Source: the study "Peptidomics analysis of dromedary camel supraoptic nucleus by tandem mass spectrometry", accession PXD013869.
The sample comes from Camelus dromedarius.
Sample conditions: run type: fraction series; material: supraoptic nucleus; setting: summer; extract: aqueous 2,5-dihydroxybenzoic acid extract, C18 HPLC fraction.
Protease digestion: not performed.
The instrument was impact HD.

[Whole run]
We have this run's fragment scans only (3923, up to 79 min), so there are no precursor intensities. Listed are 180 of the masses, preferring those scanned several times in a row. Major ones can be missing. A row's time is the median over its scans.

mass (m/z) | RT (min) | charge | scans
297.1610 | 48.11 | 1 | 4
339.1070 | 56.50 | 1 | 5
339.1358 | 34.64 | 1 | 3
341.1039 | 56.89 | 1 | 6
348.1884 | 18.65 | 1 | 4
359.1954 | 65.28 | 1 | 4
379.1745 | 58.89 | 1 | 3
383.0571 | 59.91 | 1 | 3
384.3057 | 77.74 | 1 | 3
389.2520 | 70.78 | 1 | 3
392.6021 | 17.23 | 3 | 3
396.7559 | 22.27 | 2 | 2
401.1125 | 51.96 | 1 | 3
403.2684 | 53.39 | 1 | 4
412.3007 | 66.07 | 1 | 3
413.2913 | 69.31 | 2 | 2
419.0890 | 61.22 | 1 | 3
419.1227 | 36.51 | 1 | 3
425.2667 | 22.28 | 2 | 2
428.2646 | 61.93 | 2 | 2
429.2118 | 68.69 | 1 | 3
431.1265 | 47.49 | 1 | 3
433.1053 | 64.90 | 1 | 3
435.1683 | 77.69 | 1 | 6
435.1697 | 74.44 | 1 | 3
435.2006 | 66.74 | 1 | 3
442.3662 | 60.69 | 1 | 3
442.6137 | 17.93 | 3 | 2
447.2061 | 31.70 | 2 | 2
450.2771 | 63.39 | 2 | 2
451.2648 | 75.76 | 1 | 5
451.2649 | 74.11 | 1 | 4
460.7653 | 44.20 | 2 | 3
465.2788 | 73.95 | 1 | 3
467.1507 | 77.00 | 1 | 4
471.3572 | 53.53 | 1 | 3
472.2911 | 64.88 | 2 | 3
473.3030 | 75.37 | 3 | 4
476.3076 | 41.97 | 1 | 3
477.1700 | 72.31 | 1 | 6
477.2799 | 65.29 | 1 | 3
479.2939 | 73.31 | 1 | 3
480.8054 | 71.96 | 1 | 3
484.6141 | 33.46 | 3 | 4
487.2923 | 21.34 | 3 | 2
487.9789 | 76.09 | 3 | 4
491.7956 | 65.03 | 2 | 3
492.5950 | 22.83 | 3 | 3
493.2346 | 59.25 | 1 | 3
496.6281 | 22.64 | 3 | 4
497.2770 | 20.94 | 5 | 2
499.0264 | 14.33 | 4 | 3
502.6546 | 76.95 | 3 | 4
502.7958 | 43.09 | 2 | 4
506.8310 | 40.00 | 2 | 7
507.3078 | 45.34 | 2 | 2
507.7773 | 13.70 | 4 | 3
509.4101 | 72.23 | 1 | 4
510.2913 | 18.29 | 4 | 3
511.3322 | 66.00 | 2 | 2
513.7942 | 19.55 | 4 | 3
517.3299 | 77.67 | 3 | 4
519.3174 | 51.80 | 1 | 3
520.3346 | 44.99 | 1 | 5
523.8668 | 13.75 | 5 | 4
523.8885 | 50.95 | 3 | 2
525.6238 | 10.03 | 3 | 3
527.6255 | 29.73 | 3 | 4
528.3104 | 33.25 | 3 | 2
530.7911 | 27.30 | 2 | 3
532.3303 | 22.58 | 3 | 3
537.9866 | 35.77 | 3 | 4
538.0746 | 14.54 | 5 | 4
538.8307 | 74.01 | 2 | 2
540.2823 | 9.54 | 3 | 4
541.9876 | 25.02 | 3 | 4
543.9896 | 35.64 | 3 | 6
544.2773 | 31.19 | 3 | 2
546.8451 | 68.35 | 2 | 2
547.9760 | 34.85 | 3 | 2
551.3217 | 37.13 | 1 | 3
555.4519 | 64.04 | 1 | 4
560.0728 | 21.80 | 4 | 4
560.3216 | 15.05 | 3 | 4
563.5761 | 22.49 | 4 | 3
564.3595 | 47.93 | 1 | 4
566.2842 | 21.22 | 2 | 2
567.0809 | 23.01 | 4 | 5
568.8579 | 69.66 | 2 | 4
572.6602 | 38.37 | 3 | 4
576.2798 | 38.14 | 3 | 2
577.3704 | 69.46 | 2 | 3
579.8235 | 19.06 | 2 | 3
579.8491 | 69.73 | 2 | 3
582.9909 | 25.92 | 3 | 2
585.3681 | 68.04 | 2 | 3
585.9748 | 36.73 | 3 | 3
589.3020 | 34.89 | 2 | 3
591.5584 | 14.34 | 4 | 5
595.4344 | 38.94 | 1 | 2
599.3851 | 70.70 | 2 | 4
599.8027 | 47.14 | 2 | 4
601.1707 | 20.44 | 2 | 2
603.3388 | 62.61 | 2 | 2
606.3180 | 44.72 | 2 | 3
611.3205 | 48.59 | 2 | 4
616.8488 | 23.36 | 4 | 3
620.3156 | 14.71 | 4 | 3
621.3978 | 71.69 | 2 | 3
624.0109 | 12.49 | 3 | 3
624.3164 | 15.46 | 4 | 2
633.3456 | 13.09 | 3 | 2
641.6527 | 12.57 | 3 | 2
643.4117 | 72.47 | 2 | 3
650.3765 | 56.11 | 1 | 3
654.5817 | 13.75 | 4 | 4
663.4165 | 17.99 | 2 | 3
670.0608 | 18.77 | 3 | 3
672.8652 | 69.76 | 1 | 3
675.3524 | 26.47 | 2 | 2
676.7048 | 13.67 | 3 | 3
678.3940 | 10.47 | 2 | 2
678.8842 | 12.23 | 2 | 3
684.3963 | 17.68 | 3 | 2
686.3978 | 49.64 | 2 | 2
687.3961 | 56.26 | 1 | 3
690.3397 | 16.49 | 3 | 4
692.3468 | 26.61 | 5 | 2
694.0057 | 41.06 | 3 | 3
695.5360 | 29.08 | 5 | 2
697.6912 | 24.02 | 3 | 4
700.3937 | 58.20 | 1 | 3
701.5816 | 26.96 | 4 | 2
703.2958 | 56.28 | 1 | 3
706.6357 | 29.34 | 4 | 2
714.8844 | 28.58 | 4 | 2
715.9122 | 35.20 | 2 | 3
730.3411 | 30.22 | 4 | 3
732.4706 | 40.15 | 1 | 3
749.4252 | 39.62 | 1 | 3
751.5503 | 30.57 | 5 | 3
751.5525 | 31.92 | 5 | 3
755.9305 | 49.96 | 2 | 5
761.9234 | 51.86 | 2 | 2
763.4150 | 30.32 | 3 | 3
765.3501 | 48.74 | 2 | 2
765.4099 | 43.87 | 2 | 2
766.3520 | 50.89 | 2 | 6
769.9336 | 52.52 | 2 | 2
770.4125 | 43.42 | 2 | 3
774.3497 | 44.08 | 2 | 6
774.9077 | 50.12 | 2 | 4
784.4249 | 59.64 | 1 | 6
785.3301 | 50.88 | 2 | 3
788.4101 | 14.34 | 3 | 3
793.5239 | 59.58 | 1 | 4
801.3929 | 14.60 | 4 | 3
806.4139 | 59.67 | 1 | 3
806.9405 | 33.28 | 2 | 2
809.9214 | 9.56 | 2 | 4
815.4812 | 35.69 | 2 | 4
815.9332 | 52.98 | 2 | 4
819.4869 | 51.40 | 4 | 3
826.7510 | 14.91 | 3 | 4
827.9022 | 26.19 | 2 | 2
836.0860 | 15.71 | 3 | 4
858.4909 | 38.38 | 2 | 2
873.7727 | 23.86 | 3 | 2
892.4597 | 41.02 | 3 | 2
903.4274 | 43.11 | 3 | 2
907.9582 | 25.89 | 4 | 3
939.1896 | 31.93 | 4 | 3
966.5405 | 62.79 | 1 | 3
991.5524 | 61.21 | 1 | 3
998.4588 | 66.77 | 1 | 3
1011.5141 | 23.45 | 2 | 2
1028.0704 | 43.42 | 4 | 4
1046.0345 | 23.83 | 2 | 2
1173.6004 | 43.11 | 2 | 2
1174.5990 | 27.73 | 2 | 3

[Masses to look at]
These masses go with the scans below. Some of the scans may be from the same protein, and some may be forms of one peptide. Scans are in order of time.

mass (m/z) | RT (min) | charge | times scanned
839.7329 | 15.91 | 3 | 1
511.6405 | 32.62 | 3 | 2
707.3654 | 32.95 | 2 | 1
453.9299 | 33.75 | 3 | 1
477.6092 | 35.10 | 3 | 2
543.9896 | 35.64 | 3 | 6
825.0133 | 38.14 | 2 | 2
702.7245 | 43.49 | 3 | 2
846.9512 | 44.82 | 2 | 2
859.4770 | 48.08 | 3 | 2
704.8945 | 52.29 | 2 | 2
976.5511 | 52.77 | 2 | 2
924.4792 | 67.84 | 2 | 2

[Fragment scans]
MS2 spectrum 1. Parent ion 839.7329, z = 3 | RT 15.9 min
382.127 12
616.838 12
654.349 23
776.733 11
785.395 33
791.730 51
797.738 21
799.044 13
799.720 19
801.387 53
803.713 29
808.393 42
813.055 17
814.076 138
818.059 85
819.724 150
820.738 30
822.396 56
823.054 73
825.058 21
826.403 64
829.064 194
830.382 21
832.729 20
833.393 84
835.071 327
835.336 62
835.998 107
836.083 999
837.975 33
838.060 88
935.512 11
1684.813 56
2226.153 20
Proposed sequence: unknown

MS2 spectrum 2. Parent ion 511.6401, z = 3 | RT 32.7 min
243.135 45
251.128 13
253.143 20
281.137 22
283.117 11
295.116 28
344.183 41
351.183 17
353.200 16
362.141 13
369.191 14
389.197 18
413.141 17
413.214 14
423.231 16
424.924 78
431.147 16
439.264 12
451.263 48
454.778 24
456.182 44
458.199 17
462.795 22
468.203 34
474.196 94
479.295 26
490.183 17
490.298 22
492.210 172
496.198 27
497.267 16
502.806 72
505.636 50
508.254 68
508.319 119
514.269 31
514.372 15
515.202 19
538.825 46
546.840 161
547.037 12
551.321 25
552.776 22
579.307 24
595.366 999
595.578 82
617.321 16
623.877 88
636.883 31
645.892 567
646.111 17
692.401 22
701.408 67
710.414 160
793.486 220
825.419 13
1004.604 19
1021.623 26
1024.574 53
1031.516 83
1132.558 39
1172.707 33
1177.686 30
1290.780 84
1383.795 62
Proposed sequence: LETPAPQAPARRLL, very strong
Ions assigned:
462.795	y(8)²⁺
546.840	y(10)²⁺ +AP
595.366	y(11)²⁺ +P
1290.780	y(12) +T
645.892	y(12)²⁺
710.414	y(13)²⁺ +E
243.135	b(2) +LE
344.183	b(3) +T
701.408	b(13)²⁺
1004.604	y(9)-NH3
502.806	y(9)-NH3²⁺
1172.707	y(11)-NH3
636.883	y(12)-H2O²⁺
423.231	b(4)-H2O
1383.795	b(13)-H2O
692.401	b(13)-H2O²⁺
505.636	p-H2O³⁺

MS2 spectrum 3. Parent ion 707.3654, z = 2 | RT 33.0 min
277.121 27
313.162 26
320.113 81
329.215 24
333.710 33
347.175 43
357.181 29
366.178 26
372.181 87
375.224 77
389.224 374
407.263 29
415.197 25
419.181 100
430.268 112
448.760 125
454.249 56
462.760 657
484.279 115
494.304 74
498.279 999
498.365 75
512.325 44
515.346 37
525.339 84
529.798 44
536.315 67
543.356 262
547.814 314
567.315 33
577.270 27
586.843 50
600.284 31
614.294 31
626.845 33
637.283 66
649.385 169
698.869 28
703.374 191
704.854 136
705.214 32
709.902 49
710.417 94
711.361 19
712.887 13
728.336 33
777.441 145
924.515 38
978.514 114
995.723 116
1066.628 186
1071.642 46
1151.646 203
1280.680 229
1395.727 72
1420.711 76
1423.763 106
Proposed sequence: LRLEHQFAVGED, very strong
Ions assigned:
320.113	y(3) +GED
419.181	y(4) +V
637.283	y(6) +FA
512.325	b(4)
649.385	b(5) +H
777.441	b(6) +Q
389.224	b(6)²⁺
924.515	b(7) +F
462.760	b(7)²⁺
498.279	b(8)²⁺ +A
547.814	b(9)²⁺ +V
1151.646	b(10) +G
1280.680	b(11) +E
494.304	b(4)-H2O
454.249	b(7)-NH3²⁺
978.514	b(8)-NH3
567.315	b(10)-H2O²⁺
347.175	internal QFA
357.181	internal AVGE

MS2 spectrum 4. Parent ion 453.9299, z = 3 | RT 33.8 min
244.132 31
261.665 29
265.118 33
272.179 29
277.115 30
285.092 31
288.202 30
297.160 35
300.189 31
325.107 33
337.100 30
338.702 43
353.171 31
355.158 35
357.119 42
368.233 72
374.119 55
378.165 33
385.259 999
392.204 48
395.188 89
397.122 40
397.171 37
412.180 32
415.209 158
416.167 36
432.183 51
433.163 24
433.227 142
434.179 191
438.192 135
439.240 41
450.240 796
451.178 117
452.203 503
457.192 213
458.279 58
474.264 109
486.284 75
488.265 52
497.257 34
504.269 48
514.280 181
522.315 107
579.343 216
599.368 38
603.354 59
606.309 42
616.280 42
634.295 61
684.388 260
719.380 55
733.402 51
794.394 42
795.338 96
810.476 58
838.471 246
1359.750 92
Proposed sequence: (pyro)-QFRVIGPGHPIR, very strong
Ions assigned:
288.202	y(2) +IR
385.259	y(3) +P
522.315	y(4) +H
261.665	y(4)²⁺
579.343	y(5) +G
338.702	y(6)²⁺ +P
733.402	y(7) +G
415.209	b(3) +(pyro)-QFR
514.280	b(4) +V
684.388	b(6) +IG
838.471	b(8) +PG
488.265	b(9)²⁺ +H
368.233	y(3)-NH3
497.257	b(4)-NH3
486.284	a(4)
810.476	a(8)

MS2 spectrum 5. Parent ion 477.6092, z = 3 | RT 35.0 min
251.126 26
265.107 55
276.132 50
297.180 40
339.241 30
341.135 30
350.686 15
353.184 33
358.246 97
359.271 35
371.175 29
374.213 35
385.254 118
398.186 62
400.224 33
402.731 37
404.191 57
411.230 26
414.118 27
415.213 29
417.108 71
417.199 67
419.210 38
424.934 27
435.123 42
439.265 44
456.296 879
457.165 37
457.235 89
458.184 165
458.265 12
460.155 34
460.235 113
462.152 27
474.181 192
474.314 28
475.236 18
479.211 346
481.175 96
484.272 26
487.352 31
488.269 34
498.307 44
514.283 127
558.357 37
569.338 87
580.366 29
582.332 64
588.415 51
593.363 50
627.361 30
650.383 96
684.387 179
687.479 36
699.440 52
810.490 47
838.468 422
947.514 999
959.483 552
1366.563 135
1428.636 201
Relative to scan 4, the neutral mass is about 71.04 Da heavier. The peaks in common include that scan's b(3), b(4), b(6), b(8) and b(9)²⁺. Moved by the same mass, divided by the ion's charge: scan 4's y(3) to 456.296 (y(4) here), y(4) to 593.363 (y(5) here), y(4)²⁺ to 297.180 (y(5)²⁺ here), y(5) to 650.383 (y(6) here), y(6)²⁺ to 374.213 (y(7)²⁺ here).
Proposed sequence: (pyro)-QFRVIGPGHPIRA, very strong
Ions assigned:
456.296	y(4)
593.363	y(5) +H
297.180	y(5)²⁺
650.383	y(6) +G
374.213	y(7)²⁺ +P
402.731	y(8)²⁺ +G
415.213	b(3) +(pyro)-QFR
514.283	b(4) +V
627.361	b(5) +I
684.387	b(6) +G
838.468	b(8) +PG
488.269	b(9)²⁺ +H
439.265	y(4)-NH3
398.186	b(3)-NH3
411.230	b(8)-NH3²⁺

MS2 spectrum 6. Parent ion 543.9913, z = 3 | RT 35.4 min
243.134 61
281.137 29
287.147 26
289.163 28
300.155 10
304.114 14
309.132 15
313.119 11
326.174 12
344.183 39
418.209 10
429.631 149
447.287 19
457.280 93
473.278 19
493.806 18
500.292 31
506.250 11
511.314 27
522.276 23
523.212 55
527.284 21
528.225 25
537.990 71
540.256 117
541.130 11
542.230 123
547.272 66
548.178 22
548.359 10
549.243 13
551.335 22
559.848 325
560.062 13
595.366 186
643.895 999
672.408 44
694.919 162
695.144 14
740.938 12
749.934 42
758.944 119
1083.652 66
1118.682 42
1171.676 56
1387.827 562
Against scan 2, the neutral mass is about 97.05 Da heavier. Shared peaks include scan 2's b(2) and b(3). Moved by the same mass, divided by the ion's charge: that scan's y(8)²⁺ to 511.314 (y(9)²⁺ here), y(10)²⁺ to 595.366 (y(11)²⁺ here), y(11)²⁺ to 643.895 (y(12)²⁺ here), y(12) to 1387.827 (y(13) here), y(13)²⁺ to 758.944 (y(14)²⁺ here).
Proposed sequence: LETPAPQAPARRLLP, very strong
Ions assigned:
447.287	y(8)²⁺
511.314	y(9)²⁺ +Q
1118.682	y(10) +P
559.848	y(10)²⁺
595.366	y(11)²⁺ +A
643.895	y(12)²⁺ +P
1387.827	y(13) +T
758.944	y(14)²⁺ +E
243.134	b(2) +LE
344.183	b(3) +T
551.335	y(10)-NH3²⁺
749.934	y(14)-H2O²⁺
326.174	b(3)-H2O
537.990	p-H2O³⁺

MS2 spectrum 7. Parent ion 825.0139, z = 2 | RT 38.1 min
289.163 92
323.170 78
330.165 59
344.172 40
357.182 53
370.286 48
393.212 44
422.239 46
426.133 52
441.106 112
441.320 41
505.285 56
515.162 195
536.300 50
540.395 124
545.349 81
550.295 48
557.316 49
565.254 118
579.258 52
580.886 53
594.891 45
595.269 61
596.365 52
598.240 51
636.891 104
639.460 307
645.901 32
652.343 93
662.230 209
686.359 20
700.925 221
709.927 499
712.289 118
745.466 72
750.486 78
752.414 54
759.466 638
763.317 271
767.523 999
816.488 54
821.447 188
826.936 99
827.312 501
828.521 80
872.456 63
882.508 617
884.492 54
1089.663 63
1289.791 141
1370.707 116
Proposed sequence: LKKAVVQPPQVTEVL, very strong
Ions assigned:
882.508	y(8)
370.286	b(3) +LKK
441.320	b(4) +A
540.395	b(5) +V
639.460	b(6) +V
767.523	b(7) +Q
1089.663	b(10) +PPQ
545.349	b(10)²⁺
594.891	b(11)²⁺ +V
1289.791	b(12) +T
709.927	b(13)²⁺ +E
759.466	b(14)²⁺ +V
750.486	b(7)-NH3
636.891	b(12)-NH3²⁺
700.925	b(13)-H2O²⁺
816.488	p-NH3²⁺
323.170	internal QPP
330.165	internal VTE
422.239	internal VQPP
652.343	internal PPQVTE

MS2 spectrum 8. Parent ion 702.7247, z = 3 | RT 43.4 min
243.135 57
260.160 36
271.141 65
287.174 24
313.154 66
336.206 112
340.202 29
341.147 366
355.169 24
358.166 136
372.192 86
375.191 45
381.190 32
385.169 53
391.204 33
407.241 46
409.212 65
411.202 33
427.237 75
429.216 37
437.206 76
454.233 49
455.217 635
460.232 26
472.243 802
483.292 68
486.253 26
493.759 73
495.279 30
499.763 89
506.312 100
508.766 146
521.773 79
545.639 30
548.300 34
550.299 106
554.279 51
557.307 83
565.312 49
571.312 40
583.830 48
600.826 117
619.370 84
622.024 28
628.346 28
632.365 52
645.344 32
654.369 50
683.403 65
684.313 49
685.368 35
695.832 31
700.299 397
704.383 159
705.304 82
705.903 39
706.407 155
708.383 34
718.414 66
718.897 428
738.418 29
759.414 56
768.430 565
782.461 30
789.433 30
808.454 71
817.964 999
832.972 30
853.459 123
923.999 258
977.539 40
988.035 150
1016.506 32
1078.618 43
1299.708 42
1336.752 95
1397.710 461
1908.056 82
Proposed sequence: AQATGKPAQYIAVHVVPDQL, very strong
Ions assigned:
260.160	y(2) +QL
375.191	y(3) +D
472.243	y(4) +P
571.312	y(5) +V
977.539	y(9)
271.141	b(3) +AQA
372.192	b(4) +T
429.216	b(5) +G
557.307	b(6) +K
654.369	b(7) +P
853.459	b(9) +AQ
427.237	b(9)²⁺
1016.506	b(10) +Y
508.766	b(10)²⁺
565.312	b(11)²⁺ +I
600.826	b(12)²⁺ +A
1299.708	b(13) +V
718.897	b(14)²⁺ +H
768.430	b(15)²⁺ +V
817.964	b(16)²⁺ +V
923.999	b(18)²⁺ +PD
988.035	b(19)²⁺ +Q
243.135	y(2)-NH3
358.166	y(3)-NH3
454.233	y(4)-H2O
455.217	y(4)-NH3
554.279	y(5)-NH3
789.433	y(7)-H2O
355.169	b(4)-NH3
411.202	b(5)-H2O
708.383	b(8)-NH3
499.763	b(10)-H2O²⁺
759.414	b(15)-H2O²⁺
287.174	internal TGK
336.206	internal VHV
341.147	internal PDQ
407.241	internal AVHV

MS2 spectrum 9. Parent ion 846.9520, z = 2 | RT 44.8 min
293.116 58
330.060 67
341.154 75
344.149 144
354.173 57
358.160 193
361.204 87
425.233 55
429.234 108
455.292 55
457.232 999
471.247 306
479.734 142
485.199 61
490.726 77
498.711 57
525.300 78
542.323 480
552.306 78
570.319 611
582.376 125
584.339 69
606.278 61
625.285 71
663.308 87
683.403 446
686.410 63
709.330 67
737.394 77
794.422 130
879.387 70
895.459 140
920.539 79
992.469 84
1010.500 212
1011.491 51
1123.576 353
Proposed sequence: IVEDIIDTGKTM(ox)QTL, very strong
Ions assigned:
361.204	y(3) +QTL
737.394	y(6) +KTM(ox)
794.422	y(7) +G
895.459	y(8) +T
1010.500	y(9) +D
1123.576	y(10) +I
457.232	b(4)
570.319	b(5) +I
683.403	b(6) +I
992.469	y(9)-H2O
552.306	b(5)-H2O
429.234	a(4)
542.323	a(5)
344.149	internal VED
358.160	internal EDI
471.247	internal EDII
1011.491	y(9) iso1

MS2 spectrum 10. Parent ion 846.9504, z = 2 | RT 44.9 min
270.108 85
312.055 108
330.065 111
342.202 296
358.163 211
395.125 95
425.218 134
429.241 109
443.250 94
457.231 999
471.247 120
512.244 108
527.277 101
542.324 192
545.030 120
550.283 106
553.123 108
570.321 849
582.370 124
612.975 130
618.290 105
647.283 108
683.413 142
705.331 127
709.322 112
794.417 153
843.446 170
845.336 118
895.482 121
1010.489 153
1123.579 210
Same precursor as scan 9 and at about the same time. Shared peaks include that scan's b(4), b(5), b(6), y(7), y(9) and y(10).
Proposed sequence: IVEDIIDTGKTM(ox)QTL, strong
Ions assigned:
794.417	y(7)
895.482	y(8) +T
1010.489	y(9) +D
1123.579	y(10) +I
342.202	b(3) +IVE
457.231	b(4) +D
570.321	b(5) +I
683.413	b(6) +I
429.241	a(4)
542.324	a(5)
358.163	internal EDI
443.250	internal IIDT
471.247	internal EDII

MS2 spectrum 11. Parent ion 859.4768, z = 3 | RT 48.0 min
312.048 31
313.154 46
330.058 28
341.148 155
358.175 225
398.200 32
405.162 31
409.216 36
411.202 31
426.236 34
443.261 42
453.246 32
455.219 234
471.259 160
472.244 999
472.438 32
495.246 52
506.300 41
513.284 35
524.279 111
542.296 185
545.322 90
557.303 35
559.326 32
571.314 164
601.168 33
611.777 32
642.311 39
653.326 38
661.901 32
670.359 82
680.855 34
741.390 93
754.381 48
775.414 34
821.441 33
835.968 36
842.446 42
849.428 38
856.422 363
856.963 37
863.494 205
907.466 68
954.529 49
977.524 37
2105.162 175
Against scan 8, this peptide measures about 470.26 Da heavier. Shared peaks include that scan's y(4) and y(5). Moved by the same mass, divided by the ion's charge: that scan's b(3) to 741.390 (b(7) here), b(4) to 842.446 (b(8) here), b(12)²⁺ to 835.968 (b(16)²⁺ here).
Proposed sequence: TQQLAQATGKPAQYIAVHVVPDQL, strong
Ions assigned:
472.244	y(4)
571.314	y(5) +V
775.414	y(14)²⁺
358.175	b(3) +TQQ
471.259	b(4) +L
542.296	b(5) +A
670.359	b(6) +Q
741.390	b(7) +A
842.446	b(8) +T
835.968	b(16)²⁺
2105.162	b(20)
455.219	y(4)-NH3
341.148	b(3)-NH3
453.246	b(4)-H2O
524.279	b(5)-H2O
653.326	b(6)-NH3
443.261	a(4)

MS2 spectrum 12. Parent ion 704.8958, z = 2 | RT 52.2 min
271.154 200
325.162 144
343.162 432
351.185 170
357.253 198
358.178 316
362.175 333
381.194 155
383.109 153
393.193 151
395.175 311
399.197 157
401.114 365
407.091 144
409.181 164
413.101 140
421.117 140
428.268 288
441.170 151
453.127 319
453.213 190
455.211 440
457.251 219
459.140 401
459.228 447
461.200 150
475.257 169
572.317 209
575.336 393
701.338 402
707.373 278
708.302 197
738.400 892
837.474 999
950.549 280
Proposed sequence: PPYTIVYFPVRG, very strong
Ions assigned:
428.268	y(4)
575.336	y(5) +F
738.400	y(6) +Y
837.474	y(7) +V
950.549	y(8) +I
358.178	b(3) +PPY
459.228	b(4) +T
572.317	b(5) +I
362.175	internal PYT
475.257	internal PYTI

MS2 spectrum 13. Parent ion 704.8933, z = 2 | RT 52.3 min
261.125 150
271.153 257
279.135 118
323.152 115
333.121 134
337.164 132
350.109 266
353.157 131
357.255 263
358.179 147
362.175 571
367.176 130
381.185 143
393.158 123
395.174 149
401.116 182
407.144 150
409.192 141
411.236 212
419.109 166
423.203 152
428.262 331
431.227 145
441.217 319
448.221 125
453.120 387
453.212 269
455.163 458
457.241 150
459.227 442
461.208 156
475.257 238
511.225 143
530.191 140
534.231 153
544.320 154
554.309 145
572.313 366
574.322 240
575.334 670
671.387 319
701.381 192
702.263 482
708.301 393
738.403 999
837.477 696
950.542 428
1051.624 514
Same precursor as scan 12 and at about the same time. Recurring here: scan 12's b(3), b(4), b(5), y(4), y(5), y(6), y(7) and y(8).
Proposed sequence: PPYTIVYFPVRG, very strong
Ions assigned:
428.262	y(4)
575.334	y(5) +F
738.403	y(6) +Y
837.477	y(7) +V
950.542	y(8) +I
1051.624	y(9) +T
358.179	b(3) +PPY
459.227	b(4) +T
572.313	b(5) +I
671.387	b(6) +V
411.236	y(4)-NH3
441.217	b(4)-H2O
554.309	b(5)-H2O
431.227	a(4)
544.320	a(5)
261.125	internal PY
362.175	internal PYT
475.257	internal PYTI
574.322	internal PYTIV

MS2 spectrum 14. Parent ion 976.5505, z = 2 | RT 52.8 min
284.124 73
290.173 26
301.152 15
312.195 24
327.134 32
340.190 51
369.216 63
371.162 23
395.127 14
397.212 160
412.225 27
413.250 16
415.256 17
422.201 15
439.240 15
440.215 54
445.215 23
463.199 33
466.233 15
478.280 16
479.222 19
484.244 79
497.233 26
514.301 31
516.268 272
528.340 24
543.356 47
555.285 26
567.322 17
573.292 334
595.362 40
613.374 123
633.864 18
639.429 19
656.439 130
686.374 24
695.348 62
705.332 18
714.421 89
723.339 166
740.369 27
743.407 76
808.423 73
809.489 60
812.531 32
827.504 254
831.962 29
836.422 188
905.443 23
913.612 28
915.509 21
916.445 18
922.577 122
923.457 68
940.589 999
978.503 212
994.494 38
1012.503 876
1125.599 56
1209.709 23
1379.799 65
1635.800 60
Proposed sequence: AGGVKTVTLIPGDGIGPEISA, very strong
Ions assigned:
290.173	y(3) +ISA
516.268	y(5) +PE
573.292	y(6) +G
686.374	y(7) +I
743.407	y(8) +G
1012.503	y(11) +PGD
1125.599	y(12) +I
413.250	b(5)
514.301	b(6) +T
613.374	b(7) +V
714.421	b(8) +T
827.504	b(9) +L
940.589	b(10) +I
1209.709	b(13) +PGD
633.864	b(14)²⁺ +G
1379.799	b(15) +I
831.962	b(18)²⁺ +GPE
555.285	y(6)-H2O
994.494	y(11)-H2O
595.362	b(7)-H2O
809.489	b(9)-H2O
922.577	b(10)-H2O
284.124	internal GPE
327.134	internal PGDG
340.190	internal PEI
397.212	internal IGPE
415.256	internal TVTL
440.215	internal PGDGI
497.233	internal PGDGIG

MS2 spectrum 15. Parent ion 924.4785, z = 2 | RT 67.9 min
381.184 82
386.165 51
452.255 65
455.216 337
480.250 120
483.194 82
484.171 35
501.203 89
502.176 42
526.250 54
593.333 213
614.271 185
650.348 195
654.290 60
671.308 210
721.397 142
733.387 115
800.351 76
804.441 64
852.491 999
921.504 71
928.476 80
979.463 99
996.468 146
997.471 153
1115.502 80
Proposed sequence: AADQDLGPEVPPEGVLGAL, strong
Ions assigned:
852.491	y(9)
386.165	b(4)
501.203	b(5) +D
614.271	b(6) +L
671.308	b(7) +G
996.468	b(10) +PEV
483.194	b(5)-H2O
484.171	b(5)-NH3
654.290	b(7)-NH3
979.463	b(10)-NH3
381.184	internal PPEG
480.250	internal PPEGV
593.333	internal PPEGVL
997.471	b(10) iso1

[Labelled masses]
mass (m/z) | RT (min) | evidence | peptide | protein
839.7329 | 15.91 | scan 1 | not assigned | -
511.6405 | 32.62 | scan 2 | LETPAPQAPARRLL | ProSAAS
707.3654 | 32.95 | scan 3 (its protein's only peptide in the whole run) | LRLEHQFAVGED | Alpha-mannosidase (A0A5N4CKM5) (rests on one peptide)
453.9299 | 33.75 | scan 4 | (pyro)-QFRVIGPGHPIR | Myelin-oligodendrocyte glycoprotein (A0A5N4CT17)
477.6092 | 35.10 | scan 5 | (pyro)-QFRVIGPGHPIRA | Myelin-oligodendrocyte glycoprotein (A0A5N4CT17)
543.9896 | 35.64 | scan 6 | LETPAPQAPARRLLP | ProSAAS
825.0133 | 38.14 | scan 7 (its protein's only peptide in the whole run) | LKKAVVQPPQVTEVL | MAP7 domain-containing protein 1 (A0A5N4DBQ4) (rests on one peptide)
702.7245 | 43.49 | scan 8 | AQATGKPAQYIAVHVVPDQL | Macrophage migration inhibitory factor (A0A5N4C8Q5)
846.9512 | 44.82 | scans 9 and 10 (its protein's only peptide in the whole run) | IVEDIIDTGKTM(ox)QTL | Hypoxanthine phosphoribosyltransferase (A0A5N4C1B7) (rests on one peptide)
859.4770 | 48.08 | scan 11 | TQQLAQATGKPAQYIAVHVVPDQL | Macrophage migration inhibitory factor (A0A5N4C8Q5)
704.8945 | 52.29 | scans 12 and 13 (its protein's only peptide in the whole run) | PPYTIVYFPVRG | Glutathione S-transferase (A0A5N4BXT3) (rests on one peptide)
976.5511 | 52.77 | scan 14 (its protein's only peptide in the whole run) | AGGVKTVTLIPGDGIGPEISA | Isocitrate dehydrogenase [NAD] subunit alpha, mitochondrial (A0A5N4CE67) (rests on one peptide)
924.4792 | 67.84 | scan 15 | AADQDLGPEVPPEGVLGAL | ProSAAS

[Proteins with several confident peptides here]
- Scans 2, 6 and 15: 3 peptides of ProSAAS (ProSAAS, A0A5N4C195). These scans cover residues 224-242 and 248-262 of its 262 residues.
- Scans 4 and 5: 2 peptides of Myelin-oligodendrocyte glycoprotein (Cadr_000022171, A0A5N4CT17). These scans cover residues 56-68 of its 363 residues.
- Scans 8 and 11: 2 peptides of Macrophage migration inhibitory factor (Cadr_000028313, A0A5N4C8Q5). These scans cover residues 24-47 of its 115 residues.